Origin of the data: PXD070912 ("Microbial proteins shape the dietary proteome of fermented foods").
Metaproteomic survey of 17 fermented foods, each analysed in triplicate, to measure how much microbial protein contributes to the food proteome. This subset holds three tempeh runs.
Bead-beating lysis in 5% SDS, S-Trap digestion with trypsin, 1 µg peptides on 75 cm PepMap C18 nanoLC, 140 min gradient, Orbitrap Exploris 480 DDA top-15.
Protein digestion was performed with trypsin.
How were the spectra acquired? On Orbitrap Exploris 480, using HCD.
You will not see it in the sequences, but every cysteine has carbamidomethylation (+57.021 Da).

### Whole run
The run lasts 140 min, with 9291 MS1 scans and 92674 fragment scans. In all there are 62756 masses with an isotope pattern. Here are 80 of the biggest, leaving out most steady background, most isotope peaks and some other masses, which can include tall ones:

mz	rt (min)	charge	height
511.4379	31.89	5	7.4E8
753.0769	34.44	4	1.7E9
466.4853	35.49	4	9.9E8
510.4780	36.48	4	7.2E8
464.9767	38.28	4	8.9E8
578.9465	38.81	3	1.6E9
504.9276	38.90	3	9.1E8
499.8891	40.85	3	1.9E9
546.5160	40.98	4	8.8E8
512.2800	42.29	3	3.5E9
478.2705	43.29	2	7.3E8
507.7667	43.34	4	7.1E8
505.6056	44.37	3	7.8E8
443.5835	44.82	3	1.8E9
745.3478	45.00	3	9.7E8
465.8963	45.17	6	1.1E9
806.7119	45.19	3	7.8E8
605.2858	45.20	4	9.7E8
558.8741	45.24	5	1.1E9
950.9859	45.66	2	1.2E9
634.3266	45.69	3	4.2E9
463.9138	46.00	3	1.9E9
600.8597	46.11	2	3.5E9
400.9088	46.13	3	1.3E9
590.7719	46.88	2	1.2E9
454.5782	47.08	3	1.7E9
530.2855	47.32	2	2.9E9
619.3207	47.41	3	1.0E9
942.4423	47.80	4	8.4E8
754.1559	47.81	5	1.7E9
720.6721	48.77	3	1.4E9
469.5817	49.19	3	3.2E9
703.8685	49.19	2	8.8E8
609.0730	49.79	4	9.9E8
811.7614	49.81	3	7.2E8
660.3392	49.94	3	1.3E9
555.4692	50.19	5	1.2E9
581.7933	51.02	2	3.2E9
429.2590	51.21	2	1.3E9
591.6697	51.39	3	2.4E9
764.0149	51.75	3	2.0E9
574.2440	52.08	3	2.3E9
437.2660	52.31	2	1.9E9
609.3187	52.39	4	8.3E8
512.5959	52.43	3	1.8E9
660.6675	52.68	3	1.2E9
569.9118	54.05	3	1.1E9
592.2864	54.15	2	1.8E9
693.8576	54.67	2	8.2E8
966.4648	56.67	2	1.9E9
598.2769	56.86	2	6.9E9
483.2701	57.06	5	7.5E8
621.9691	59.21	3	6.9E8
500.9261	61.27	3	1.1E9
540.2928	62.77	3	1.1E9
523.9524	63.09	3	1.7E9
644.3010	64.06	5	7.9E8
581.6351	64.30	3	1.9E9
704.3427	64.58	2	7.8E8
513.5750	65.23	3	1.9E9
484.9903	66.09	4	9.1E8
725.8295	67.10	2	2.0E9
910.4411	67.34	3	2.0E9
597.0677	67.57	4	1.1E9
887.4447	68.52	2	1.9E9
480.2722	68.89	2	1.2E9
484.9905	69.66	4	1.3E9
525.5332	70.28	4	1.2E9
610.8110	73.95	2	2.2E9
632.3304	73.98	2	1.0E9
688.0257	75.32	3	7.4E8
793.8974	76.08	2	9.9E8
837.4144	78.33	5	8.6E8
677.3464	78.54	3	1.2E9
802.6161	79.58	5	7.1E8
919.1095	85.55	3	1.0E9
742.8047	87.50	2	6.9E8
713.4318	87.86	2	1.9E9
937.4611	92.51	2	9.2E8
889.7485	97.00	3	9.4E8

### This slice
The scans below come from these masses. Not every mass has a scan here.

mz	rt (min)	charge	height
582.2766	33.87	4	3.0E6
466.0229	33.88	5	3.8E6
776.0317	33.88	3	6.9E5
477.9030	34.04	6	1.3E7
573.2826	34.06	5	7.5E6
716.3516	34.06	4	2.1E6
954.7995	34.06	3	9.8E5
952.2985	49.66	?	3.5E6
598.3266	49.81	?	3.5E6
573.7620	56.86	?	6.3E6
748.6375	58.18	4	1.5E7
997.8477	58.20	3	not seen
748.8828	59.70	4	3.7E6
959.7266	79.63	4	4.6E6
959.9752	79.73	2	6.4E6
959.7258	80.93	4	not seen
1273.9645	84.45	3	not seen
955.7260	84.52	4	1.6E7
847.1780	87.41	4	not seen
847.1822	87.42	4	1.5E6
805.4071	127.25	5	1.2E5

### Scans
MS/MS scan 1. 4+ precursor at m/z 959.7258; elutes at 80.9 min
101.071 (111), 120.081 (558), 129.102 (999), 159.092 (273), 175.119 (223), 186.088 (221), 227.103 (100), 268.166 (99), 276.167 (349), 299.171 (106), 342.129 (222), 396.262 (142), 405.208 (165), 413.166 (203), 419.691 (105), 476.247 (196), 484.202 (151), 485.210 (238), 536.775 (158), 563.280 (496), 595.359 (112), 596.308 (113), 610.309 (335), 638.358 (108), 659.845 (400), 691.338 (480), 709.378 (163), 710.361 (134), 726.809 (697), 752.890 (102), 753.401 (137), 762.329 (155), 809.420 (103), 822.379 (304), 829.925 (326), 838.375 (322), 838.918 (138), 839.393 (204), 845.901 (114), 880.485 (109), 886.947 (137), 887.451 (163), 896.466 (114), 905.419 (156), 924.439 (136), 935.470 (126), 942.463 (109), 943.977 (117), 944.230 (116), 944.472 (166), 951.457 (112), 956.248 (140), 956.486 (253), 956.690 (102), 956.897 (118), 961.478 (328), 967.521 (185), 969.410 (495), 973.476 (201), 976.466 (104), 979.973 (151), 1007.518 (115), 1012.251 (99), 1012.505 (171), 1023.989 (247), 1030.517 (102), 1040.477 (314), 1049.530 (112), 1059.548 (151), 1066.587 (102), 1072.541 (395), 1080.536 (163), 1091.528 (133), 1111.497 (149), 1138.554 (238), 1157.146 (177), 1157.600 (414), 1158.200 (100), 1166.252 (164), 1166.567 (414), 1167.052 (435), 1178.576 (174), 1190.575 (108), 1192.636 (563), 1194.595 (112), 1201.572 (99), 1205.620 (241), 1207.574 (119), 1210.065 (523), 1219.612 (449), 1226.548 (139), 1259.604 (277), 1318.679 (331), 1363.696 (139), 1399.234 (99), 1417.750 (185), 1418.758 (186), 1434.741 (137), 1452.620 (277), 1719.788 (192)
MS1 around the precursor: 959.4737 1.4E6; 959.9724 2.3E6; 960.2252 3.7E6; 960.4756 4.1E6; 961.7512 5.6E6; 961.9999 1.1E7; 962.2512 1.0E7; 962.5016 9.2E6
First choice: GQNPIKYGDVFVVSGDLAQKPVAPEDAAMM(ox)QSAETR (prob. 70%) or GQNPIKYGDVFVVSGDLAQKPVAPEDAAM(ox)MQSAETR (prob. 25%)
The fragments leave the site open.
Assignments, assuming the first: y(13)^2+ = 726.809, b(23)^2+ = 1192.636, imm F = 120.081, y(23)^2+ = 1210.065, y(5) = 563.280, y(8) = 969.410, y(6) = 691.338, b(11) = 1219.612, b(12)^2+ = 659.845, b(10) = 1072.541, y(2) = 276.167, b(11)^2+ = 610.309, b(12) = 1318.679, y(7) = 838.375, y(13) = 1452.620, y(24)^2+ = 1259.604, b(28)^3+ = 956.486, y(19)^2+ = 1023.989, y(8)^2+ = 485.210, y(1) = 175.119, int(PED) = 342.129, b(2) = 186.088, int(APED) = 413.166, b(9) = 973.476, y(4) = 476.247, b(13) isotope = 1418.758, b(13) = 1417.750, y(3) = 405.208, y(20)^2+ = 1080.536, b(13)^2+ = 709.378, b(17)-17^2+ isotope = 887.451, b(10)^2+ = 536.775, y(8)-64 = 905.419, y(14)^2+ = 762.329, int(PEDAA) = 484.202, y(10) = 1111.497, int(KPVA) = 396.262, b(16)^2+ = 838.918, b(17)-17^2+ = 886.947, y(17)^2+ = 924.439, imm Q = 101.071, b(6) = 638.358, y(7)^2+ = 419.691, b(14)^2+ = 752.890, int(PE) = 227.103, int(PVA) = 268.166

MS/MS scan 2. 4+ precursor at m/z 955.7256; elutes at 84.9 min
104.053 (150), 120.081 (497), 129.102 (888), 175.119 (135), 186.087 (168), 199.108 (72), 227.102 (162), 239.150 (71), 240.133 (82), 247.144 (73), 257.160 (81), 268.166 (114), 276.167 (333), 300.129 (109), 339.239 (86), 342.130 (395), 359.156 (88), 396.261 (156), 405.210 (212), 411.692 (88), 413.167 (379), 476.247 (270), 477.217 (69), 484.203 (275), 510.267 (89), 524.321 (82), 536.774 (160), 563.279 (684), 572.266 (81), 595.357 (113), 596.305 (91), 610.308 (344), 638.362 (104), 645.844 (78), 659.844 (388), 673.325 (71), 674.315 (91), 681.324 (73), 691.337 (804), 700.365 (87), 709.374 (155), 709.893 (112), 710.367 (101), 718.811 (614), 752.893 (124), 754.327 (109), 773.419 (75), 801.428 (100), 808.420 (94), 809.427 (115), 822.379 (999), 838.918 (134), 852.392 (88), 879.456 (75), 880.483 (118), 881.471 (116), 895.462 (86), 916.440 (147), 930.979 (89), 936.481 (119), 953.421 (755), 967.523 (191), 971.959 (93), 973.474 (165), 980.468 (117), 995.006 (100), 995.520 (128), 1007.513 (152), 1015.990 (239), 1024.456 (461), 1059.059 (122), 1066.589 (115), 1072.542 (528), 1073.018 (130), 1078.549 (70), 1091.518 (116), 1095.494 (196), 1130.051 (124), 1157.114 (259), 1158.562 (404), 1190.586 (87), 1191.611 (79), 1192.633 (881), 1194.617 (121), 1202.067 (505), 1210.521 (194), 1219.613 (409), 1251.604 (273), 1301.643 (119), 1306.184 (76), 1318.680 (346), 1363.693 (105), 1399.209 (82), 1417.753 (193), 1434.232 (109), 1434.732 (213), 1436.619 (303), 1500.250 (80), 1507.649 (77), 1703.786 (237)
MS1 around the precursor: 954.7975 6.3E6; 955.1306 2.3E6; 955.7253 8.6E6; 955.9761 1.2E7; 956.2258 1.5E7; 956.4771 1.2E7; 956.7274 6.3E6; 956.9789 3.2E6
First choice: GQNPIKYGDVFVVSGDLAQKPVAPEDAAMMQSAETR (prob. 99%)
Assignments: y(7) = 822.379, b(23)^2+ = 1192.633, y(6) = 691.337, y(8) = 953.421, y(5) = 563.279, y(13)^2+ = 718.811, b(10) = 1072.542, y(23)^2+ = 1202.067, imm F = 120.081, y(9) = 1024.456, b(11) = 1219.613, y(22)^2+ = 1158.562, int(PED) = 342.130, b(12)^2+ = 659.844, int(APED) = 413.167, b(12) = 1318.680, b(11)^2+ = 610.308, y(2) = 276.167, y(13) = 1436.619, int(PEDAA) = 484.203, y(24)^2+ = 1251.604, y(4) = 476.247, b(22)^2+ = 1157.114, y(19)^2+ = 1015.990, y(16) = 1703.786, b(28)^2+ isotope = 1434.732, y(3) = 405.210, y(10) = 1095.494, y(11) = 1210.521, b(13) = 1417.753, b(2) = 186.087, b(9) = 973.474, int(PE) = 227.102, b(10)^2+ = 536.774, int(KPVA) = 396.261, b(13)^2+ = 709.374, imm M = 104.053, y(17)^2+ = 916.440, y(1) = 175.119, b(16)^2+ = 838.918, y(21)^2+ = 1130.051, b(14)^2+ = 752.893, b(20)^2+ = 1059.059, b(12)-17 = 1301.643, y(18)^2+ = 980.468, int(PVA) = 268.166, y(14)^2+ = 754.327, b(3) = 300.129, b(28)^2+ = 1434.232, b(6) = 638.362, b(19)^2+ = 995.006, b(7) = 801.428, y(18)-17^2+ = 971.959, y(6)-17 = 674.315, b(18)^2+ = 930.979, b(5) = 510.267, int(VSGD) = 359.156, y(7)^2+ = 411.692, y(16)^2+ = 852.392, int(PIK) = 339.239, b(17)^2+ = 895.462, int(QK) = 257.160, a(11) = 1191.611, y(14) = 1507.649, int(VF) = 247.144, int(PE-28) = 199.108, y(6)-18 = 673.325, y(8)^2+ = 477.217

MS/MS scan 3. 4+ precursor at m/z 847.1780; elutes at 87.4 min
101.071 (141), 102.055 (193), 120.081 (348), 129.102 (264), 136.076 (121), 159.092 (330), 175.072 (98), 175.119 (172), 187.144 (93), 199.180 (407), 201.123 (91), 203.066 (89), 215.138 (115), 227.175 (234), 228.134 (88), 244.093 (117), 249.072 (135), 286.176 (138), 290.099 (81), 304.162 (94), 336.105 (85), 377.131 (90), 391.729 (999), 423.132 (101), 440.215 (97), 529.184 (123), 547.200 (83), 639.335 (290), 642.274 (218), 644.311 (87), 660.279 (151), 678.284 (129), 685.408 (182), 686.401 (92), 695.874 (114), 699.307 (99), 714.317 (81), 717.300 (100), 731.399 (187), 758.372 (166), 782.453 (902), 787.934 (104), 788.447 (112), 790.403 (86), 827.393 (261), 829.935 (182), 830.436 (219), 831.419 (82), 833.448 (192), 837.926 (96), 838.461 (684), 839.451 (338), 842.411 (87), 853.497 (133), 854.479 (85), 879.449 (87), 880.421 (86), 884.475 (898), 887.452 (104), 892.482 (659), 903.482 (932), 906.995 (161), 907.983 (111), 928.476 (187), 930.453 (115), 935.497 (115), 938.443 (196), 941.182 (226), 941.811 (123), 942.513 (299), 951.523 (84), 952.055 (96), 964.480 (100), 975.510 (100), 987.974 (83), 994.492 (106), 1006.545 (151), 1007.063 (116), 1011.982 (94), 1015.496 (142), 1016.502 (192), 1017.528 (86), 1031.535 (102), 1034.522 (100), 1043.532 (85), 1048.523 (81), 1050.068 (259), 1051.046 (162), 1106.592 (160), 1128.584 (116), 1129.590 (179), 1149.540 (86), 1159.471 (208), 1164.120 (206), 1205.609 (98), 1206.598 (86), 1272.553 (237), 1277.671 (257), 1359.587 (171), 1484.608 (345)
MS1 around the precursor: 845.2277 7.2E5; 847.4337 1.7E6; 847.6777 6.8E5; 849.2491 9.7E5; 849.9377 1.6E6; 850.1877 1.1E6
First choice: SSSDSTLGPGGLDLSQAFFRPINNAAPPSPTKR (prob. 90%)
Assignments: y(7)^2+ = 391.729, y(26)^3+ = 903.482, y(7) = 782.453, y(25)^3+ = 884.475, imm F = 120.081, y(17)^2+ = 942.513, y(19)^2+ = 1050.068, y(24)^2+ = 1277.671, y(27)^3+ = 941.182, y(21)^2+ = 1164.120, y(15)^2+ = 833.448, y(6) = 685.408, y(1) = 175.119, y(16)^2+ = 906.995, y(20)^2+ = 1106.592, b(7)-18 = 660.279, y(18)^2+ = 1006.545, imm Q = 101.071, y(8) = 853.497, b(7) = 678.284, b(3)-18 = 244.093, b(8)-18 = 717.300, b(2) = 175.072, int(PGGLD) = 440.215, b(4) = 377.131, int(GGL) = 228.134, b(6)-18 = 547.200, int(SSD) = 290.099

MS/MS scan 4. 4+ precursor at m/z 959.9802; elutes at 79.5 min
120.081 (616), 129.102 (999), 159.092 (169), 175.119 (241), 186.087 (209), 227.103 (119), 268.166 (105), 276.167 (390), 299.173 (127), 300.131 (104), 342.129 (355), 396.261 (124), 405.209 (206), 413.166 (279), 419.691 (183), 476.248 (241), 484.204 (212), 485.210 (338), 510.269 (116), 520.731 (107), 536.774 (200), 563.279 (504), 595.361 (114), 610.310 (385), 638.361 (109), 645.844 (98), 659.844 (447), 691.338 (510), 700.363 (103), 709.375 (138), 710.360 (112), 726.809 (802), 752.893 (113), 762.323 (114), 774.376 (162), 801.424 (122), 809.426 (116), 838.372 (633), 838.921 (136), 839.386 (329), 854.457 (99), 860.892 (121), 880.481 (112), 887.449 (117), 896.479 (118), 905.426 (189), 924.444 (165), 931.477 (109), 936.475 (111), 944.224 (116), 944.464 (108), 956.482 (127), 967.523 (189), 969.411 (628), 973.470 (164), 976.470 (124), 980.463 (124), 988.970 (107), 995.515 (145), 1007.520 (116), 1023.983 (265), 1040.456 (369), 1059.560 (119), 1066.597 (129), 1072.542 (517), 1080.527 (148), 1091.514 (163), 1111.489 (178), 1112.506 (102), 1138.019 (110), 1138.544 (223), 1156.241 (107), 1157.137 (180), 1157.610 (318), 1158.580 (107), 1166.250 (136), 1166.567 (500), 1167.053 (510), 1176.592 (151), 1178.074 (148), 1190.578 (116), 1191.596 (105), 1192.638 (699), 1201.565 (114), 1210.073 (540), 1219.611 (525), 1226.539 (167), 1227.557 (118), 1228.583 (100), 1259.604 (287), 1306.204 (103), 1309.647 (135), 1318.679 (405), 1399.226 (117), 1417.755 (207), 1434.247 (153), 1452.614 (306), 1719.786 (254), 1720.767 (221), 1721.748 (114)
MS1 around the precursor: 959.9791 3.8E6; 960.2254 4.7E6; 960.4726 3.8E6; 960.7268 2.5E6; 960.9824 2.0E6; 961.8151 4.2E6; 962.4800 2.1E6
First choice: GQNPIKYGDVFVVSGDLAQKPVAPEDAAMM(ox)QSAETR selected as M+1 (prob. 99%)
Assignments: y(13)^2+ = 726.809, b(23)^2+ = 1192.638, y(7) = 838.372, y(8) = 969.411, imm F = 120.081, y(23)^2+ = 1210.073, b(11) = 1219.611, b(10) = 1072.542, y(6) = 691.338, y(5) = 563.279, b(12)^2+ = 659.844, b(12) = 1318.679, y(2) = 276.167, b(11)^2+ = 610.310, y(9) = 1040.456, int(PED) = 342.129, y(8)^2+ = 485.210, y(13) = 1452.614, y(24)^2+ = 1259.604, int(APED) = 413.166, y(19)^2+ = 1023.983, y(16) = 1719.786, y(1) = 175.119, y(4) = 476.248, int(PEDAA) = 484.204, b(2) = 186.087, b(13) = 1417.755, y(3) = 405.209, b(10)^2+ = 536.774, y(7)^2+ = 419.691, y(10) = 1111.489, y(17)^2+ = 924.444, b(9) = 973.470, y(7)-64 = 774.376, b(28)^2+ = 1434.247, y(20)^2+ = 1080.527, y(23)-64^2+ = 1178.074, b(13)^2+ = 709.375, b(16)^2+ = 838.921, b(28)^3+ = 956.482, int(KPVA) = 396.261, b(7) = 801.424, int(PE) = 227.103, b(5) = 510.269, y(14)^2+ = 762.323, y(23)-17^2+ = 1201.565, b(14)^2+ = 752.893, b(6) = 638.361, y(9)^2+ = 520.731, int(PVA) = 268.166, b(3) = 300.131

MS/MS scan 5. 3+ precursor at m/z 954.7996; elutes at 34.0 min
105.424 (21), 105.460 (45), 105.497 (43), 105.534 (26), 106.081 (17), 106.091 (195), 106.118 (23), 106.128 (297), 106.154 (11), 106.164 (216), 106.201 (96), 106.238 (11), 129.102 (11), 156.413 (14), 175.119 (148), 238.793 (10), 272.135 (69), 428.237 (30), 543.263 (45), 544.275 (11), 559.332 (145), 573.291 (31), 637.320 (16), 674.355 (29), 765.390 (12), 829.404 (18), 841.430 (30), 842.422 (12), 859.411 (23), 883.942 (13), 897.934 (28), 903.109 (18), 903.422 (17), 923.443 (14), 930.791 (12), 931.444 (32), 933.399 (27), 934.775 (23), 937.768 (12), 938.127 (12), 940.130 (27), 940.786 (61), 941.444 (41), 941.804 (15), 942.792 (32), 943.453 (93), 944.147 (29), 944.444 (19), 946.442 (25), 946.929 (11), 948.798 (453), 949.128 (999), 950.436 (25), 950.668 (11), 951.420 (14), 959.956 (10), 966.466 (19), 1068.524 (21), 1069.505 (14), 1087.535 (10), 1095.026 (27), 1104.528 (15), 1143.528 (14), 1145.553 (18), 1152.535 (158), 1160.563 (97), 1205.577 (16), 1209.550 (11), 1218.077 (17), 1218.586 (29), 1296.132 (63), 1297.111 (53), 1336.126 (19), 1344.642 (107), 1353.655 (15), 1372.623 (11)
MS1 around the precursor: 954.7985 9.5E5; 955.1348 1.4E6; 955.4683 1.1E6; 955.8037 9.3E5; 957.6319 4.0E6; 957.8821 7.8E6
First choice: RDRDFGVVAEQQQQHHQEDQQKR (prob. 99%)
Assignments: p-17^3+ = 949.128, p-18^3+ = 948.798, b(19)^2+ = 1152.535, y(1) = 175.119, y(4) = 559.332, b(22)^2+ = 1344.642, y(19)^2+ = 1160.563, b(2) = 272.135, y(21)^2+ = 1296.132, b(4) = 543.263, b(10)^2+ = 573.291, b(3) = 428.237, y(20)^2+ isotope = 1218.586, y(5) = 674.355, b(15)^2+ = 897.934, b(18)^2+ = 1095.026, y(15)-18^2+ = 950.436, y(13)^2+ = 859.411, y(8) = 1068.524, b(16)^2+ = 966.466, b(22)-17^2+ = 1336.126, b(14)^2+ = 829.404, y(20)^2+ = 1218.077, b(11)^2+ = 637.320, y(9) = 1205.577, y(22)^2+ = 1353.655, b(19)-18^2+ = 1143.528, y(20)-17^2+ = 1209.550

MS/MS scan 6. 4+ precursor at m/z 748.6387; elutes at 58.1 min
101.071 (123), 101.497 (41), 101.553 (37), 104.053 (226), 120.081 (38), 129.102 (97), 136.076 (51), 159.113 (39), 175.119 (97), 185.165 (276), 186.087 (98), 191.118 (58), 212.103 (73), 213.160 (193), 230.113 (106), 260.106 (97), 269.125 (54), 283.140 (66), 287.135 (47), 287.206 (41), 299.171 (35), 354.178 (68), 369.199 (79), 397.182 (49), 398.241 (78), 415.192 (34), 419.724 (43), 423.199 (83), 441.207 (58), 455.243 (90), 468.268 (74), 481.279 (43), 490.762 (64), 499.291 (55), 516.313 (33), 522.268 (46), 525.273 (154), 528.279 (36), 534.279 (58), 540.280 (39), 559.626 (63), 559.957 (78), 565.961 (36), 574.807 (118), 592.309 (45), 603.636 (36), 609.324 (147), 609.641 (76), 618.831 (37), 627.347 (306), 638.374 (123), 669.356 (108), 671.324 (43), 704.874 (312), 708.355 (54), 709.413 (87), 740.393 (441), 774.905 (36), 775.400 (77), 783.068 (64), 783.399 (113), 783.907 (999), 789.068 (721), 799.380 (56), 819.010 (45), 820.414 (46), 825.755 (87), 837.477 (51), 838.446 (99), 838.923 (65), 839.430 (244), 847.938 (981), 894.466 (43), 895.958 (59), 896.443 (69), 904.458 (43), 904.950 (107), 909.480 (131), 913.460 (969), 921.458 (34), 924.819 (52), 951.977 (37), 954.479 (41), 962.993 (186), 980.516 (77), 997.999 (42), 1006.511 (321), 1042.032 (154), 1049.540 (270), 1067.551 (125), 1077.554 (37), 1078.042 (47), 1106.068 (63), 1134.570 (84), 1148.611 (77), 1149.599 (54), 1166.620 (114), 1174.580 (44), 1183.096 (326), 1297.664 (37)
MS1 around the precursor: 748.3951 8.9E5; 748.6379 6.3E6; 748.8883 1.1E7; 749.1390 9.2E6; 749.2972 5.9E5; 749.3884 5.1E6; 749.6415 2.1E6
First choice: VLGQTQPGGAASVMQSAATRNEQAGLVGHR (prob. 99%)
Assignments: y(15)^2+ = 783.907, y(16)^2+ = 847.938, y(17)^2+ = 913.460, y(24)^3+ = 789.068, y(14)^2+ = 740.393, y(24)^2+ = 1183.096, y(19)^2+ = 1006.511, y(13)^2+ = 704.874, b(6) = 627.347, a(2) = 185.165, b(12)-18 = 1049.540, y(16)-17^2+ = 839.430, imm M = 104.053, b(2) = 213.160, y(18)^2+ = 962.993, y(20)^2+ = 1042.032, b(10) = 909.480, b(12) = 1067.551, imm Q = 101.071, y(6) = 638.374, b(13) = 1166.620, y(12)^2+ = 669.356, y(17)-17^2+ = 904.950, int(QT) = 230.113, b(9) = 838.446, int(GQ) = 186.087, int(MQ) = 260.106, y(1) = 175.119, y(7) = 709.413, y(23)^2+ = 1134.570, y(3) = 369.199, b(4) = 398.241, b(11) = 980.516, b(13)-18 = 1148.611, y(15)-17^2+ = 775.400, y(4) = 468.268, int(PGG) = 212.103, int(PGGAA) = 354.178, int(QPG) = 283.140, y(22)^2+ = 1106.068, int(PGGAAS) = 441.207, b(5) = 499.291, int(GQT-18) = 269.125, b(13)-17 = 1149.599, y(8) = 837.477, b(22)^2+ = 1078.042, int(GQT) = 287.135, y(24)-17^2+ = 1174.580, b(5)-18 = 481.279, y(17)-18^2+ = 904.458, y(19)-17^2+ = 997.999, y(18)-17^2+ = 954.479, y(11)^2+ = 618.831, b(14) = 1297.664, y(21)^2+ = 1077.554, y(15)-18^2+ = 774.905, int(LGQ) = 299.171, int(GQTQ) = 415.192

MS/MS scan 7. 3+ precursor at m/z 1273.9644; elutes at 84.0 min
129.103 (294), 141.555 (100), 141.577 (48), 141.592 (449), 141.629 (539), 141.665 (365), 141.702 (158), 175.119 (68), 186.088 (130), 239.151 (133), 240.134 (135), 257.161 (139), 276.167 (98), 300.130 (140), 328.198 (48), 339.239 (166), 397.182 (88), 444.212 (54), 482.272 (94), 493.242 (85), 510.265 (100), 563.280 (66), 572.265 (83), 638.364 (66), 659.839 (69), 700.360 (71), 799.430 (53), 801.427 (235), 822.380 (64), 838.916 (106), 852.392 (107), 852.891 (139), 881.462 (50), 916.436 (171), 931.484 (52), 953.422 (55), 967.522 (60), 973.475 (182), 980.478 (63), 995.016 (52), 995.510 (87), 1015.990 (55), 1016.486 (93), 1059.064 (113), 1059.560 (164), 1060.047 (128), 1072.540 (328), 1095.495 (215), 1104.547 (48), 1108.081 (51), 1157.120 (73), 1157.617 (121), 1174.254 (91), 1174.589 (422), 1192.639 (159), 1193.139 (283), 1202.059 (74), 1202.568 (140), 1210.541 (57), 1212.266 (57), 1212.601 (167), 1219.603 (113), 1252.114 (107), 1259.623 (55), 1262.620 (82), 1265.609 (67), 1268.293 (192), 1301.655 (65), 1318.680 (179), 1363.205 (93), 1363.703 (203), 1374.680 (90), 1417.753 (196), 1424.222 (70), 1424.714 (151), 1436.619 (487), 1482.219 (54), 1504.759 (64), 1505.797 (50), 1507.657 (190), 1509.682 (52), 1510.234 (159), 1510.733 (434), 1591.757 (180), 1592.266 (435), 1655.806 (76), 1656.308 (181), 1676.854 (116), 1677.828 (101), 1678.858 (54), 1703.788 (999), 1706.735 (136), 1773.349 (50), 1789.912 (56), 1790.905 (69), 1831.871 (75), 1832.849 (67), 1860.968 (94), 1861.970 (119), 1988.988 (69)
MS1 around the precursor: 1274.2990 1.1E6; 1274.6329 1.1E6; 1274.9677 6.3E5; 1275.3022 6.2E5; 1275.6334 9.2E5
The same neutral mass as scan 2, at another charge. Recurring here: that scan's y(13), y(14), y(16), y(16)^2+, y(17)^2+, y(18)^2+, y(19)^2+ and y(23)^2+.
First choice: GQNPIKYGDVFVVSGDLAQKPVAPEDAAMMQSAETR (prob. 99%)
Assignments: y(16) = 1703.788, y(13) = 1436.619, y(30)^2+ isotope = 1592.266, y(29)^2+ isotope = 1510.733, b(10) = 1072.540, b(23)^2+ isotope = 1193.139, b(7) = 801.427, y(10) = 1095.495, b(26)^2+ isotope = 1363.703, b(13) = 1417.753, p-17^3+ = 1268.293, y(14) = 1507.657, b(9) = 973.475, y(31)^2+ isotope = 1656.308, y(30)^2+ = 1591.757, b(12) = 1318.680, y(17)^2+ = 916.436, y(34)^3+ isotope = 1212.601, int(PIK) = 339.239, b(20)^2+ isotope = 1059.560, b(23)^2+ = 1192.639, y(29)^2+ = 1510.234, y(27)^2+ isotope = 1424.714, b(3) = 300.130, b(11)-17 = 1202.568, y(16)^2+ isotope = 852.891, int(QK) = 257.161, b(2) = 186.088, b(22)^2+ isotope = 1157.617, b(18) isotope = 1861.970, b(16) = 1676.854, b(20)^2+ = 1059.064, b(11) = 1219.603, y(16)^2+ = 852.392, b(16)^2+ = 838.916, b(5) = 510.265, y(2) = 276.167, b(18) = 1860.968, a(5) = 482.272, b(26)^2+ = 1363.205, y(19)^2+ isotope = 1016.486, y(33)^3+ = 1174.254, y(26)^2+ = 1374.680, b(4) = 397.182, b(19)^2+ isotope = 995.510, b(5)-17 = 493.242, y(31)^2+ = 1655.806, y(17) = 1831.871, y(23)^2+ = 1202.059, b(22)^2+ = 1157.120, b(13)-18^2+ = 700.360, y(27)^2+ = 1424.222, b(12)^2+ = 659.839, b(17) isotope = 1790.905, b(19) = 1988.988, y(1) = 175.119, b(6) = 638.364, y(5) = 563.280, b(12)-17 = 1301.655, y(7) = 822.380, b(14) = 1504.759, y(18)^2+ = 980.478, y(11) = 1210.541, y(34)^3+ = 1212.266, b(17) = 1789.912, y(19)^2+ = 1015.990, y(8) = 953.422, b(19)^2+ = 995.016, int(AQK) = 328.198

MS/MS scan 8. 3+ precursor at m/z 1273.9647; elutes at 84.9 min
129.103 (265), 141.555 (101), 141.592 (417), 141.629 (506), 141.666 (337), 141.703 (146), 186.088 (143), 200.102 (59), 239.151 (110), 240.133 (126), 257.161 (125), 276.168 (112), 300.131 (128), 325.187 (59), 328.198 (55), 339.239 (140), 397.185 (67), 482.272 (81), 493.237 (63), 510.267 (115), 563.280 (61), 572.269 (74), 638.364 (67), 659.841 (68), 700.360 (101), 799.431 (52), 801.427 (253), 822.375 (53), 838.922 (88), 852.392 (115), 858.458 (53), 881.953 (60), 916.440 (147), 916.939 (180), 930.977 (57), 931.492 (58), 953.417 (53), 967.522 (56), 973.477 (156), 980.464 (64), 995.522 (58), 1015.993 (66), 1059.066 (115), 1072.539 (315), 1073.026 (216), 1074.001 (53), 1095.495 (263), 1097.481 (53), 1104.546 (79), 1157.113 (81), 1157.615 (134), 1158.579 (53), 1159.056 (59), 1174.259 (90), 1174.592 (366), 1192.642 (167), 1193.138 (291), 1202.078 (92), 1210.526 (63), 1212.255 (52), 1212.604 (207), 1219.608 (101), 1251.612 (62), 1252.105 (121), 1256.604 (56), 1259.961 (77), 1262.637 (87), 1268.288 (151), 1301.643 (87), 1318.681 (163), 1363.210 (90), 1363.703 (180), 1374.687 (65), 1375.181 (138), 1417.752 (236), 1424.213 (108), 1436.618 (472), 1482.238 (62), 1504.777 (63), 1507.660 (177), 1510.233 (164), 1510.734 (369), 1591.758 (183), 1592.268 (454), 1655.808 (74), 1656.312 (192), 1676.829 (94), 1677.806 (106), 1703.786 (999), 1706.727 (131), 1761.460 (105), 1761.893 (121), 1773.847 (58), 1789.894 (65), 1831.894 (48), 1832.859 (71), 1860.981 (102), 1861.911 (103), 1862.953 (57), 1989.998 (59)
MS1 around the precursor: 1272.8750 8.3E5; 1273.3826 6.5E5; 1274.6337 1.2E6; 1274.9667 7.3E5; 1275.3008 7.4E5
The same precursor as scan 7. The peaks in common include scan 7's y(19)^2+, y(23)^2+, y(26)^2+, y(27)^2+, y(29)^2+, y(30)^2+, y(31)^2+ and y(33)^3+.
First choice: GQNPIKYGDVFVVSGDLAQKPVAPEDAAMMQSAETR (prob. 99%)
Assignments: y(16) = 1703.786, y(13) = 1436.618, y(30)^2+ isotope = 1592.268, y(29)^2+ isotope = 1510.734, b(10) = 1072.539, b(23)^2+ isotope = 1193.138, y(10) = 1095.495, b(7) = 801.427, b(13) = 1417.752, y(31)^2+ isotope = 1656.312, y(30)^2+ = 1591.758, y(17)^2+ isotope = 916.939, b(26)^2+ isotope = 1363.703, y(14) = 1507.660, b(23)^2+ = 1192.642, y(29)^2+ = 1510.233, b(12) = 1318.681, b(9) = 973.477, p-17^3+ = 1268.288, y(17)^2+ = 916.440, b(2) = 186.088, int(PIK) = 339.239, y(26)^2+ isotope = 1375.181, b(22)^2+ isotope = 1157.615, b(3) = 300.131, int(QK) = 257.161, y(24)^2+ isotope = 1252.105, b(5) = 510.267, b(20)^2+ = 1059.066, y(16)^2+ = 852.392, y(2) = 276.168, y(27)^2+ = 1424.213, b(18) = 1860.981, b(13)-18^2+ = 700.360, b(11) = 1219.608, b(16) = 1676.829, y(23)^2+ = 1202.078, b(26)^2+ = 1363.210, y(33)^3+ = 1174.259, b(16)^2+ = 838.922, b(12)-17 = 1301.643, a(5) = 482.272, b(22)^2+ = 1157.113, y(31)^2+ = 1655.808, b(12)^2+ = 659.841, b(4) = 397.185, b(6) = 638.364, y(19)^2+ = 1015.993, b(17) = 1789.894, y(26)^2+ = 1374.687, y(18)^2+ = 980.464, b(5)-17 = 493.237, y(11) = 1210.526, b(14) = 1504.777, y(24)^2+ = 1251.612, y(5) = 563.280, int(AQ) = 200.102, int(NPI) = 325.187, b(18)^2+ = 930.977, int(AQK) = 328.198, b(8) = 858.458, y(8) = 953.417, y(7) = 822.375, y(17) = 1831.894

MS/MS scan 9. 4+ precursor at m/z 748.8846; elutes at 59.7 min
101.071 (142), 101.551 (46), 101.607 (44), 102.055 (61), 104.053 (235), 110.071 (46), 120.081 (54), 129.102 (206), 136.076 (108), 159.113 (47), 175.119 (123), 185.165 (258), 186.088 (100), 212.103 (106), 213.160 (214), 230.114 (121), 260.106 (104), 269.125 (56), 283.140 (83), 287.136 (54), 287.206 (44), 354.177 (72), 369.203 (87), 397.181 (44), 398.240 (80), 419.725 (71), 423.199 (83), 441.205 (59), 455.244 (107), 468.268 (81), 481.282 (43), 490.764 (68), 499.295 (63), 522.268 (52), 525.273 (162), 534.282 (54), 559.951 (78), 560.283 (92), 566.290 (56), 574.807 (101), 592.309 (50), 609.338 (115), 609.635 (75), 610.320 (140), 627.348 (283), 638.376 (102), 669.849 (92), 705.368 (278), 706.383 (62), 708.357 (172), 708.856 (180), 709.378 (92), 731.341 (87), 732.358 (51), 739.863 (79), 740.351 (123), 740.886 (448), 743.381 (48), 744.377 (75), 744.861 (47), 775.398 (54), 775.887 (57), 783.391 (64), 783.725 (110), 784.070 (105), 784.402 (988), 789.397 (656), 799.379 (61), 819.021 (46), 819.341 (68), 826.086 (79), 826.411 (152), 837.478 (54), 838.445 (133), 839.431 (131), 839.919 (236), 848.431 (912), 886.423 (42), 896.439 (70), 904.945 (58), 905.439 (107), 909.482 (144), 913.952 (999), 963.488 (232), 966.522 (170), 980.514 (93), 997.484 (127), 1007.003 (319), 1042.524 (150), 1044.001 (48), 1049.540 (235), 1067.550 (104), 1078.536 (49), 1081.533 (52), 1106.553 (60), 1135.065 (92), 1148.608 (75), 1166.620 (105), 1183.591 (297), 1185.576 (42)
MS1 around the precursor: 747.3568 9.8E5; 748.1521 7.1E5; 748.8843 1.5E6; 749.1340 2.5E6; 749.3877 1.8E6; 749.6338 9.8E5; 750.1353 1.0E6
Compared with scan 6, this peptide measures about 0.98 Da heavier. Recurring here: that scan's b(11), b(12), b(13), y(1), y(3), y(4), y(6) and y(8). Moved by the same mass, divided by the ion's charge: that scan's b(22)^2+ to 1078.536, y(12)^2+ to 669.849, y(13)^2+ to 705.368, y(14)^2+ to 740.886, y(15)^2+ to 784.402.
First choice: VLGQTQPGGAASVMQSAATRN(deam)EQAGLVGHR (prob. 90%)
Assignments: y(17)^2+ = 913.952, y(15)^2+ = 784.402, y(16)^2+ = 848.431, y(24)^3+ = 789.397, y(14)^2+ = 740.886, y(19)^2+ = 1007.003, y(24)^2+ = 1183.591, b(6) = 627.348, y(13)^2+ = 705.368, a(2) = 185.165, y(16)-17^2+ = 839.919, imm M = 104.053, b(12)-18 = 1049.540, y(18)^2+ = 963.488, b(2) = 213.160, y(9) = 966.522, y(20)^2+ = 1042.524, b(10) = 909.482, imm Q = 101.071, b(6)-17 = 610.320, b(9) = 838.445, y(16)-18^2+ = 839.431, y(1) = 175.119, int(QT) = 230.114, b(6)-18 = 609.338, y(17)-17^2+ = 905.439, int(PGG) = 212.103, b(13) = 1166.620, int(MQ) = 260.106, b(12) = 1067.550, y(6) = 638.376, int(GQ) = 186.088, b(11) = 980.514, y(23)^2+ = 1135.065, y(12)^2+ = 669.849, y(3) = 369.203, int(QPG) = 283.140, y(4) = 468.268, b(4) = 398.240, b(13)-18 = 1148.608, p-18^4+ = 744.377, y(17)^3+ = 609.635, int(PGGAA) = 354.177, b(5) = 499.295, b(7)-18 = 706.383, imm E = 102.055, y(22)^2+ = 1106.553, y(17)-18^2+ = 904.945, y(15)-17^2+ = 775.887, int(GQT-18) = 269.125, y(8) = 837.478, y(15)-18^2+ = 775.398, int(GQT) = 287.136, y(10) = 1081.533, b(22)^2+ = 1078.536, imm H = 110.071, b(5)-18 = 481.282

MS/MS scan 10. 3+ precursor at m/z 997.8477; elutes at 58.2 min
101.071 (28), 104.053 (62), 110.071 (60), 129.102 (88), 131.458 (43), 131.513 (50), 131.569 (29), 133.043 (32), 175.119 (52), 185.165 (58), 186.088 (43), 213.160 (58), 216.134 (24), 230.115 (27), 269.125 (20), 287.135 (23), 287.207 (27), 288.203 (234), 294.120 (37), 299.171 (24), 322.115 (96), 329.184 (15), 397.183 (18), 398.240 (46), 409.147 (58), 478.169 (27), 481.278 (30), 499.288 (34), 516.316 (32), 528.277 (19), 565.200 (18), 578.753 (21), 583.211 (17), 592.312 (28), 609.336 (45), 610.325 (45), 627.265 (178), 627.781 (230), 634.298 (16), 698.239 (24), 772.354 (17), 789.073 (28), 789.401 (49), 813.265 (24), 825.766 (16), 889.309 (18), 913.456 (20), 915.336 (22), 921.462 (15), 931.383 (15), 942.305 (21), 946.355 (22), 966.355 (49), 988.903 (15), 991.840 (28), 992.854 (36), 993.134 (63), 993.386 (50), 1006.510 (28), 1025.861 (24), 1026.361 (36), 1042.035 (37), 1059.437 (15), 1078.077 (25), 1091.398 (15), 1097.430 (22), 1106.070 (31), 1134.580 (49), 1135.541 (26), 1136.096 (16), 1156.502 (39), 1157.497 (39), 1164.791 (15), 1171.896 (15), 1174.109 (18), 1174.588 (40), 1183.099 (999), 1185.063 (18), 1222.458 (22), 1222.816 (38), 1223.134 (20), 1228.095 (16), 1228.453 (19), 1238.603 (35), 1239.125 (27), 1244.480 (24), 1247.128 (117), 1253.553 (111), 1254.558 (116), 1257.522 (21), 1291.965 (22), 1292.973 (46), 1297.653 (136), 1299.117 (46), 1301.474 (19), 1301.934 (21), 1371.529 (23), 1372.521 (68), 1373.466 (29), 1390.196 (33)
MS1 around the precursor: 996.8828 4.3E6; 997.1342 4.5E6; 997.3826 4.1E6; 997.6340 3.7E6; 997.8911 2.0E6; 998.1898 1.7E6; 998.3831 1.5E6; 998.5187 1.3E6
Same neutral mass as scan 6, at another charge and at about the same time. The peaks in common include scan 6's b(14), y(1), y(17)^2+, y(19)^2+, y(20)^2+, y(22)^2+, y(23)^2+ and y(24)^2+.
First choice: VLGQTQPGGAASVMQSAATRNEQAGLVGHR (prob. 90%)
Assignments: y(24)^2+ = 1183.099, b(14) = 1297.653, y(25)^2+ = 1247.128, imm M = 104.053, imm H = 110.071, b(2) = 213.160, a(2) = 185.165, y(1) = 175.119, y(23)^2+ = 1134.580, b(4) = 398.240, b(6)-18 = 609.336, b(6)-17 = 610.325, int(GQ) = 186.088, y(24)-17^2+ = 1174.588, y(20)^2+ = 1042.035, y(25)-17^2+ = 1238.603, b(5) = 499.288, y(28)^2+ = 1390.196, y(22)^2+ = 1106.070, b(5)-18 = 481.278, y(19)^2+ = 1006.510, p-18^3+ = 991.840, imm Q = 101.071, int(QT) = 230.115, int(LGQ) = 299.171, int(GQT) = 287.135, int(GQT-18) = 269.125, y(17)^2+ = 913.456, y(24)-18^2+ = 1174.109, int(AASV) = 329.184

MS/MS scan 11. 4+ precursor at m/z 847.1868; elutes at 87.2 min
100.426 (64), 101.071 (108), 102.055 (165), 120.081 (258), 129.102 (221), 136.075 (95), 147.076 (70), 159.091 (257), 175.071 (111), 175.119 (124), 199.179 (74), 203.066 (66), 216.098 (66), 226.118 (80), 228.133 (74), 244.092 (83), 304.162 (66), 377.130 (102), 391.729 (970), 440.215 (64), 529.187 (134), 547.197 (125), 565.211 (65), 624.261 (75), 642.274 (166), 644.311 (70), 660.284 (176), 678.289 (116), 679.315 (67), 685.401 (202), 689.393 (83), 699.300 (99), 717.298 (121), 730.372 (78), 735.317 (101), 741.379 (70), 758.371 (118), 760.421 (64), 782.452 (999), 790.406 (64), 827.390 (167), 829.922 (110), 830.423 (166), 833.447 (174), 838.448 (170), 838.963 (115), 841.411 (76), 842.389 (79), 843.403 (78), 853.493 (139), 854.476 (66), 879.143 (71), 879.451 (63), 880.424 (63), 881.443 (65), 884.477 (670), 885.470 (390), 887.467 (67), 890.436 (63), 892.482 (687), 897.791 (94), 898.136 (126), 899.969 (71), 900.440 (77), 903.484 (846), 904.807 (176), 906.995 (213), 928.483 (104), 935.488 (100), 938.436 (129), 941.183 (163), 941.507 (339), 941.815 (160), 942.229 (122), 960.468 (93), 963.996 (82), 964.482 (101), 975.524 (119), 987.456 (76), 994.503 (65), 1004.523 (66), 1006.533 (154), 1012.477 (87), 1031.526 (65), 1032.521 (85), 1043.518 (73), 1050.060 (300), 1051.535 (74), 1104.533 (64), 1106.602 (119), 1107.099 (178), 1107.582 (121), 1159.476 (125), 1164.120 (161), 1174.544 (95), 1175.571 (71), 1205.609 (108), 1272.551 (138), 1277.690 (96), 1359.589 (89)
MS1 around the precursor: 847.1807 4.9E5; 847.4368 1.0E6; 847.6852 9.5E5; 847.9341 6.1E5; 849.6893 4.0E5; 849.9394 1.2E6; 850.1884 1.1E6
The same precursor as scan 3 and at about the same time. Shared peaks include scan 3's y(18)^2+, y(19)^2+, y(20)^2+, y(21)^2+, y(24)^2+, y(25)^3+, y(26)^3+ and y(27)^3+.
First choice: SSSDSTLGPGGLDLSQAFFRPINNAAPPSPTKR (prob. 99%)
Assignments: y(7) = 782.452, y(7)^2+ = 391.729, y(26)^3+ = 903.484, y(25)^3+ = 884.477, y(19)^2+ = 1050.060, imm F = 120.081, y(16)^2+ = 906.995, y(6) = 685.401, y(20)^2+ isotope = 1107.099, b(7)-18 = 660.284, y(15)^2+ = 833.447, y(27)^3+ = 941.183, y(21)^2+ = 1164.120, y(18)^2+ = 1006.533, y(8) = 853.493, b(6)-18 = 547.197, y(1) = 175.119, b(8)-18 = 717.298, y(20)^2+ = 1106.602, b(7) = 678.289, b(2) = 175.071, imm Q = 101.071, b(4) = 377.130, b(8) = 735.317, y(24)^2+ = 1277.690, b(13) = 1174.544, b(20)^2+ = 1012.477, b(3)-18 = 244.092, int(IN) = 228.133, a(2) = 147.076, int(SD) = 203.066, int(SQ) = 216.098, b(6) = 565.211, int(PGGLD) = 440.215

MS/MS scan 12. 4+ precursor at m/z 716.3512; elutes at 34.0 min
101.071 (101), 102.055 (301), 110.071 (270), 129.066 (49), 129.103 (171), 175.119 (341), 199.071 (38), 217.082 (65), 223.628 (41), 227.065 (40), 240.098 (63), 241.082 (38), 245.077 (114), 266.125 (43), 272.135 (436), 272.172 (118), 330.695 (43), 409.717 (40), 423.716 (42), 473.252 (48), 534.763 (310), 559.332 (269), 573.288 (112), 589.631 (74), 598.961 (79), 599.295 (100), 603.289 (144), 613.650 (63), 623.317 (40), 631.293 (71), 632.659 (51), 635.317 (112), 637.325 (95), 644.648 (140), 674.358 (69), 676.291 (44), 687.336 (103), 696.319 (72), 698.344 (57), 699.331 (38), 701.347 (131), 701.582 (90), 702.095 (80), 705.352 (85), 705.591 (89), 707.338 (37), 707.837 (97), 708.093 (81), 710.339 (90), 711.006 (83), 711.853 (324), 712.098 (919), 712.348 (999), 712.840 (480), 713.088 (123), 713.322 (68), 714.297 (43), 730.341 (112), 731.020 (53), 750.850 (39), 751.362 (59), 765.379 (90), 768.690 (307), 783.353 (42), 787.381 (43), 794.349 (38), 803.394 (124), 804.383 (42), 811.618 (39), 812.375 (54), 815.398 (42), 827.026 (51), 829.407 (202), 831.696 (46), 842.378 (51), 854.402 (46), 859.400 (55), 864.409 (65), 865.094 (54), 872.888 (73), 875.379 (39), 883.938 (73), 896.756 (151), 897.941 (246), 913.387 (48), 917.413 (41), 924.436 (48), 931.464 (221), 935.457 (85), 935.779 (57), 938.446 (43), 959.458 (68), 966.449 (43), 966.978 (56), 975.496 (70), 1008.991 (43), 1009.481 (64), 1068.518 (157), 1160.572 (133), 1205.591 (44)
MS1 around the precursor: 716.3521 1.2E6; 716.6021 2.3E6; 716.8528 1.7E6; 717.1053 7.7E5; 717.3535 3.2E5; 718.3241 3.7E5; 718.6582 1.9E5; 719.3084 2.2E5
The same neutral mass as scan 5, in a different charge state and at about the same time. Shared peaks include scan 5's b(16)^2+, y(1), y(4), y(5), y(8), y(9), y(13)^2+ and y(19)^2+.
First choice: RDRDFGVVAEQQQQHHQEDQQKR (prob. 99%)
Assignments: p-17^4+ isotope = 712.348, p-17^4+ = 712.098, b(2) = 272.135, y(1) = 175.119, p-18^4+ = 711.853, y(8)^2+ = 534.763, b(19)^3+ = 768.690, imm E = 102.055, imm H = 110.071, y(4) = 559.332, b(15)^2+ = 897.941, y(7) = 931.464, b(14)^2+ = 829.407, y(8) = 1068.518, b(22)^3+ = 896.756, y(9)^2+ = 603.289, b(16)^3+ = 644.648, y(19)^2+ = 1160.572, b(12)^2+ = 701.347, y(6) = 803.394, int(ED) = 245.077, b(18)^3+ = 730.341, b(10)^2+ = 573.288, b(17)^3+ = 687.336, imm Q = 101.071, b(15)^3+ isotope = 599.295, b(11)^2+ = 637.325, b(13)^2+ = 765.379, b(15)^3+ = 598.961, y(5) = 674.358, y(15)^2+ = 959.458, int(ED-28) = 217.082, y(21)^3+ = 864.409, y(13)^2+ = 859.400, y(20)^3+ = 812.375, b(8)^2+ = 473.252, y(9) = 1205.591, int(QH) = 266.125, b(16)^2+ = 966.449, y(16)^2+ = 1008.991, b(7)^2+ = 423.716, int(ED-18) = 227.065

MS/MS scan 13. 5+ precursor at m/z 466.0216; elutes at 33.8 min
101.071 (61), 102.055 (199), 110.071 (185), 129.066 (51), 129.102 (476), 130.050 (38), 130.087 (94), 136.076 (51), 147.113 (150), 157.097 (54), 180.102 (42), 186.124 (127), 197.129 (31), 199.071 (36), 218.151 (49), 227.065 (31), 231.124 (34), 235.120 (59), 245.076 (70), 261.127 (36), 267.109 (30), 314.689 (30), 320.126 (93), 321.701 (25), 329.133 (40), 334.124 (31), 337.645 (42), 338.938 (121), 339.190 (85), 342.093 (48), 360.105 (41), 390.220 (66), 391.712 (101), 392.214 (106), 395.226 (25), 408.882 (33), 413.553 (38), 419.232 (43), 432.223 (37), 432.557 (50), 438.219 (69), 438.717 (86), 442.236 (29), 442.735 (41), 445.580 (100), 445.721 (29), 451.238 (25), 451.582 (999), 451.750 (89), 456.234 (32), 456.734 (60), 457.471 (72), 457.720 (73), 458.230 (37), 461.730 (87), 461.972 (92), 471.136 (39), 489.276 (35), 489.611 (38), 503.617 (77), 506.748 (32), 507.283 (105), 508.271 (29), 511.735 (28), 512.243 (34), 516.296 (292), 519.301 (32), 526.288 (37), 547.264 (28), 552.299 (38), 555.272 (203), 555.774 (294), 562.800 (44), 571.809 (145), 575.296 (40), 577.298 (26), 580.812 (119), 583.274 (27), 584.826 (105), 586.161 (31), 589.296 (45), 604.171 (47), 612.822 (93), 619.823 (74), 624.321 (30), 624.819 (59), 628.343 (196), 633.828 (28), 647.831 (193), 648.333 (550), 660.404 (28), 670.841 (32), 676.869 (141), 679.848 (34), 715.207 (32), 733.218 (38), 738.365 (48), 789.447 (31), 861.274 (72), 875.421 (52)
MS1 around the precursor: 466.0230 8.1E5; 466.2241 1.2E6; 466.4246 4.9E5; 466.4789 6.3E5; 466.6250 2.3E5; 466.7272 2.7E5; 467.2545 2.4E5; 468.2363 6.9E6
First choice: EDDEDEQIPSHPPRRPSHGK (prob. 99%)
Assignments: y(12)^3+ = 451.582, y(1)-18 = 129.102, y(9)^2+ = 516.296, a(1) = 102.055, y(11)^2+ = 628.343, imm H = 110.071, y(1) = 147.113, y(12)^2+ = 676.869, y(2)-18 = 186.124, y(10)^2+ = 584.826, y(1)-17 = 130.087, y(11)-17^2+ = 619.823, b(7) = 861.274, b(2) = 245.076, y(10)^3+ = 390.220, imm Q = 101.071, b(3)-18 = 342.093, b(5) = 604.171, y(11)^3+ = 419.232, b(3) = 360.105, b(4)-18 = 471.136, y(13)^3+ isotope = 489.611, b(6) = 733.218, y(13)^3+ = 489.276, b(6)-18 = 715.207, b(5)-18 = 586.161, b(2)-18 = 227.065

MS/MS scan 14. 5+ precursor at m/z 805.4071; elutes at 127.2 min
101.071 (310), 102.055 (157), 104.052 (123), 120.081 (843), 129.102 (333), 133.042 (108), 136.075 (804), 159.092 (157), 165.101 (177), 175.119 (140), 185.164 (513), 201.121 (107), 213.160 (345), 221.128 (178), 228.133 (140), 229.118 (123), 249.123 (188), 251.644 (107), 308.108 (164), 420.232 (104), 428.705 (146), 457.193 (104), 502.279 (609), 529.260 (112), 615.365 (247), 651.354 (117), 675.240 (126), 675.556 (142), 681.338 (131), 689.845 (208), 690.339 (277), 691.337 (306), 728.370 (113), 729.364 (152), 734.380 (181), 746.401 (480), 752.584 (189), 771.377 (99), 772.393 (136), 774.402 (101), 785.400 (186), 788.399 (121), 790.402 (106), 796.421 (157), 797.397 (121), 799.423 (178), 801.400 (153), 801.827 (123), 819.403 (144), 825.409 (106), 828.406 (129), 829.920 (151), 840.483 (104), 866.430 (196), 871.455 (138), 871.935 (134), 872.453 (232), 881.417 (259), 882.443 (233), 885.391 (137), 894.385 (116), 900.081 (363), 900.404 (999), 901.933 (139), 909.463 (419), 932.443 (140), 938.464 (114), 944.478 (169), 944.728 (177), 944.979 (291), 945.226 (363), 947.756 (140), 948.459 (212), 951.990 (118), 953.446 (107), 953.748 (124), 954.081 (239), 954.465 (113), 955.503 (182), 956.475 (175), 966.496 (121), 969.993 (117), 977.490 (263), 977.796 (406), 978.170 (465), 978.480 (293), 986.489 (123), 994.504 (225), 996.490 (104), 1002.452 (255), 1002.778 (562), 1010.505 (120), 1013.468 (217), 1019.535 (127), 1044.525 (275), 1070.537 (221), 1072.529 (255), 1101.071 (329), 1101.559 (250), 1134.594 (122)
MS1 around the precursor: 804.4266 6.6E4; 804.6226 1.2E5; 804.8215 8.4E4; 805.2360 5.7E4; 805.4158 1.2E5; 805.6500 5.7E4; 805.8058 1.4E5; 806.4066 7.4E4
First choice: FTFAGKDNIVSSLDNVAKELAFNYPSEMVNGVFDRK (prob. 60%)
Assignments: imm F = 120.081, imm Y = 136.075, y(1)-18 = 129.102, y(26)^3+ = 977.490, b(8) = 881.417, b(30)^3+ = 1101.559, b(24)^3+ = 882.443, b(9) = 994.504, y(25)^3+ = 948.459, y(12)^2+ = 689.845, b(2) = 249.123, a(2) = 221.128, imm E = 102.055, y(14)-18^2+ = 819.403, y(15)^2+ = 901.933, y(20)^3+ = 772.393, y(12)-17^2+ = 681.338, y(14)^2+ = 828.406, imm M = 104.052, y(27)^3+ = 1010.505, y(13)^2+ = 771.377

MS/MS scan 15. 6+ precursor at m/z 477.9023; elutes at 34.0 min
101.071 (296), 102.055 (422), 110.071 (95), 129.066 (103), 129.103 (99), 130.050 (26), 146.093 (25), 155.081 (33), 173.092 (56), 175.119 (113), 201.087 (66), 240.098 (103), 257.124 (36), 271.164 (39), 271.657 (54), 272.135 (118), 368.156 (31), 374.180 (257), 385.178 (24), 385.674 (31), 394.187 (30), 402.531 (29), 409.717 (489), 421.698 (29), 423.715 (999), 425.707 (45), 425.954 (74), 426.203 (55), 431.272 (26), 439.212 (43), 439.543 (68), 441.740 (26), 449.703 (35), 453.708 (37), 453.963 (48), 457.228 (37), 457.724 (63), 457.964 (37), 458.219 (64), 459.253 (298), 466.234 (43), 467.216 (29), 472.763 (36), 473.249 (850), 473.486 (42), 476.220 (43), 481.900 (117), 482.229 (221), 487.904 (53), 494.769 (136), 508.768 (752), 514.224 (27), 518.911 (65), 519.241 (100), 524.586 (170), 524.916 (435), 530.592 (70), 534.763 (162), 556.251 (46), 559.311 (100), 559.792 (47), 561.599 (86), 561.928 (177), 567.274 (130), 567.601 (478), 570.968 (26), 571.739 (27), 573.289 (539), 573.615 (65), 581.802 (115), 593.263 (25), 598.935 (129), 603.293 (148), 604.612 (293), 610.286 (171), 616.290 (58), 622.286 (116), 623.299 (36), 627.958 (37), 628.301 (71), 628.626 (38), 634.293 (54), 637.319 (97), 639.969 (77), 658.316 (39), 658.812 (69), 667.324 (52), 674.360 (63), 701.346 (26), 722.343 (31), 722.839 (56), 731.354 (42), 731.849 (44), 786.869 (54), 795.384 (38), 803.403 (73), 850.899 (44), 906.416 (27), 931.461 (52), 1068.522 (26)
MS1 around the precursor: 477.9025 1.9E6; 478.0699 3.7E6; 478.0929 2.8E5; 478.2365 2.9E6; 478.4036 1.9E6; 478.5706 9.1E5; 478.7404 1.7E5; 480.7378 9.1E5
Same neutral mass as scan 12, at another charge and at about the same time. The peaks in common include scan 12's b(12)^2+, y(1), y(5), y(6), y(7), y(8), y(8)^2+ and y(9)^2+.
First choice: RDRDFGVVAEQQQQHHQEDQQKR (prob. 99%)
Assignments: b(7)^2+ = 423.715, b(8)^2+ = 473.249, b(9)^2+ = 508.768, b(10)^2+ = 573.289, imm E = 102.055, imm Q = 101.071, b(6)^2+ = 374.180, y(8)^2+ = 534.763, y(9)^2+ = 603.293, b(2) = 272.135, y(1) = 175.119, b(11)^2+ = 637.319, imm H = 110.071, y(15)^3+ = 639.969, y(6) = 803.403, y(12)^3+ = 530.592, y(10)-17^2+ = 658.812, int(AE) = 201.087, y(7)-17^2+ = 457.724, y(5) = 674.360, y(14)^3+ = 616.290, y(11)-17^2+ = 722.839, int(AE-28) = 173.092, y(12)-17^2+ = 786.869, y(4)-17^2+ = 271.657, y(11)^3+ = 487.904, y(7) = 931.461, y(10)^2+ = 667.324, y(11)^2+ isotope = 731.849, y(13)-17^2+ = 850.899, y(7)^2+ = 466.234, y(11)^2+ = 731.354, y(10)-18^2+ = 658.316, y(12)^2+ = 795.384, y(7)-18^2+ = 457.228, int(QQ) = 257.124, y(11)-18^2+ = 722.343, int(QQH) = 394.187, y(9)^3+ = 402.531, int(EQQQ) = 514.224, b(12)^2+ = 701.346, y(8) = 1068.522, y(3) = 431.272

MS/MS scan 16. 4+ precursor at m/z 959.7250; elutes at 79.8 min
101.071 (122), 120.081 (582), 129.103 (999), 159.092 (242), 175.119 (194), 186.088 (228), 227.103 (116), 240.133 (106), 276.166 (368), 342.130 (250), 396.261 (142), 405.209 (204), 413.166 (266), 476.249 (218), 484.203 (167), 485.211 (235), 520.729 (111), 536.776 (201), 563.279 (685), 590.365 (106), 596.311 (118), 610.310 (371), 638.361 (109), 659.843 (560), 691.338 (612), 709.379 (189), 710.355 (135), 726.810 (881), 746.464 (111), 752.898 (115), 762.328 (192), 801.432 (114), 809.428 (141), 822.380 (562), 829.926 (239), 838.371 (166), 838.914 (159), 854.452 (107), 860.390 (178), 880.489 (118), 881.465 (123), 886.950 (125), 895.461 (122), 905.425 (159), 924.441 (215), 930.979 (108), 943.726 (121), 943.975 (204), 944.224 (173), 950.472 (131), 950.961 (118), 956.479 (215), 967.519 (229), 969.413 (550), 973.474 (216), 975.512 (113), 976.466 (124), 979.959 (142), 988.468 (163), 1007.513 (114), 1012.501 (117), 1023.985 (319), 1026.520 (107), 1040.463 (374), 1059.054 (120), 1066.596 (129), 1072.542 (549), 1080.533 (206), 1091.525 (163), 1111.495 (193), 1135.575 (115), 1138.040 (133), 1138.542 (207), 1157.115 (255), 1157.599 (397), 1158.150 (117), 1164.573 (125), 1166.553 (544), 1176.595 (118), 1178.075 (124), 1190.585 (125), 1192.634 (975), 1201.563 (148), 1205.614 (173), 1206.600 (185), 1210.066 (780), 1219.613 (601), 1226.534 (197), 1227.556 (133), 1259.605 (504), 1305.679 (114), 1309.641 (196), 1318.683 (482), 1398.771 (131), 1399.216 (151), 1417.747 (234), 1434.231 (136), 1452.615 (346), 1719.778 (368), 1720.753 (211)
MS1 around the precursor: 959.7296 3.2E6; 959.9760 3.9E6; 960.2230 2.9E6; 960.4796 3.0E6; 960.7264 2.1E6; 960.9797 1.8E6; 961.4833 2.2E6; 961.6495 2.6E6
Relative to scan 2, the neutral mass is about 16.00 Da heavier. Shared peaks include scan 2's b(28)^2+, y(1), y(2), y(3), y(4), y(5), y(6) and y(7). Shifted by that mass, divided by the ion's charge: scan 2's y(8) to 969.413, y(8)^2+ to 485.211, y(9) to 1040.463, y(10) to 1111.495, y(13) to 1452.615.
First choice: GQNPIKYGDVFVVSGDLAQKPVAPEDAAM(ox)MQSAETR (prob. 75%) or GQNPIKYGDVFVVSGDLAQKPVAPEDAAMM(ox)QSAETR (prob. 25%)
The fragments leave the site open.
Assignments, assuming the first: b(23)^2+ = 1192.634, y(13)^2+ = 726.810, y(23)^2+ = 1210.066, y(5) = 563.279, y(6) = 691.338, b(11) = 1219.613, imm F = 120.081, y(7) = 822.380, b(12)^2+ = 659.843, y(8) = 969.413, b(10) = 1072.542, y(22)^2+ = 1166.553, y(24)^2+ = 1259.605, b(12) = 1318.683, y(9) = 1040.463, b(11)^2+ = 610.310, y(2) = 276.166, y(16) = 1719.778, y(13) = 1452.615, y(19)^2+ = 1023.985, int(APED) = 413.166, b(22)^2+ = 1157.115, int(PED) = 342.130, y(8)^2+ = 485.211, b(13) = 1417.747, b(2) = 186.088, y(4) = 476.249, b(9) = 973.474, y(17)^2+ = 924.441, y(21)^2+ isotope = 1138.542, y(20)^2+ = 1080.533, y(3) = 405.209, p-64^4+ isotope = 943.975, b(10)^2+ = 536.776, y(1) = 175.119, y(10) = 1111.495, y(14)^2+ = 762.328, b(13)^2+ = 709.379, y(16)^2+ = 860.390, p-64^4+ 2nd isotope = 944.224, int(PEDAA) = 484.203, y(18)^2+ = 988.468, b(16)^2+ = 838.914, y(23)-17^2+ = 1201.563, y(18)-17^2+ = 979.959, int(KPVA) = 396.261, b(28)^2+ = 1434.231, y(21)^2+ = 1138.040, b(17)-17^2+ = 886.950, y(23)-64^2+ = 1178.075, imm Q = 101.071, b(17)^2+ = 895.461, p-64^4+ = 943.726, b(20)^2+ = 1059.054, int(PE) = 227.103, b(14)^2+ = 752.898, b(25)^2+ = 1305.679, b(7) = 801.432, y(9)^2+ = 520.729, b(6) = 638.361, b(18)^2+ = 930.979

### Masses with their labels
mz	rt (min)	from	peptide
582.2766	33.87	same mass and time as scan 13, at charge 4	EDDEDEQIPSHPPRRPSHGK
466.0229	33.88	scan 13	EDDEDEQIPSHPPRRPSHGK
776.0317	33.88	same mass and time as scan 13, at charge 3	EDDEDEQIPSHPPRRPSHGK
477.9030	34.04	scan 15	RDRDFGVVAEQQQQHHQEDQQKR
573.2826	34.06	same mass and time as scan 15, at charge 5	RDRDFGVVAEQQQQHHQEDQQKR
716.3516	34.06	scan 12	RDRDFGVVAEQQQQHHQEDQQKR
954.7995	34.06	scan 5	RDRDFGVVAEQQQQHHQEDQQKR
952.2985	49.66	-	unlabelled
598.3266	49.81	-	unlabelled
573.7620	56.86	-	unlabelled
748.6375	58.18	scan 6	VLGQTQPGGAASVMQSAATRNEQAGLVGHR
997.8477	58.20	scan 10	VLGQTQPGGAASVMQSAATRNEQAGLVGHR
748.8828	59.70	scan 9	VLGQTQPGGAASVMQSAATRN(deam)EQAGLVGHR
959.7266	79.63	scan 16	GQNPIKYGDVFVVSGDLAQKPVAPEDAAM(ox)MQSAETR (site uncertain)
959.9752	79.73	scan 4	GQNPIKYGDVFVVSGDLAQKPVAPEDAAMM(ox)QSAETR selected as M+1
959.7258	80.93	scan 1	GQNPIKYGDVFVVSGDLAQKPVAPEDAAMM(ox)QSAETR (site uncertain)
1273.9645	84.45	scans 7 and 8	GQNPIKYGDVFVVSGDLAQKPVAPEDAAMMQSAETR
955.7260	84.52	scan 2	GQNPIKYGDVFVVSGDLAQKPVAPEDAAMMQSAETR
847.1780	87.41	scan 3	SSSDSTLGPGGLDLSQAFFRPINNAAPPSPTKR
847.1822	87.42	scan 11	SSSDSTLGPGGLDLSQAFFRPINNAAPPSPTKR
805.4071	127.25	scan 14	FTFAGKDNIVSSLDNVAKELAFNYPSEMVNGVFDRK (uncertain)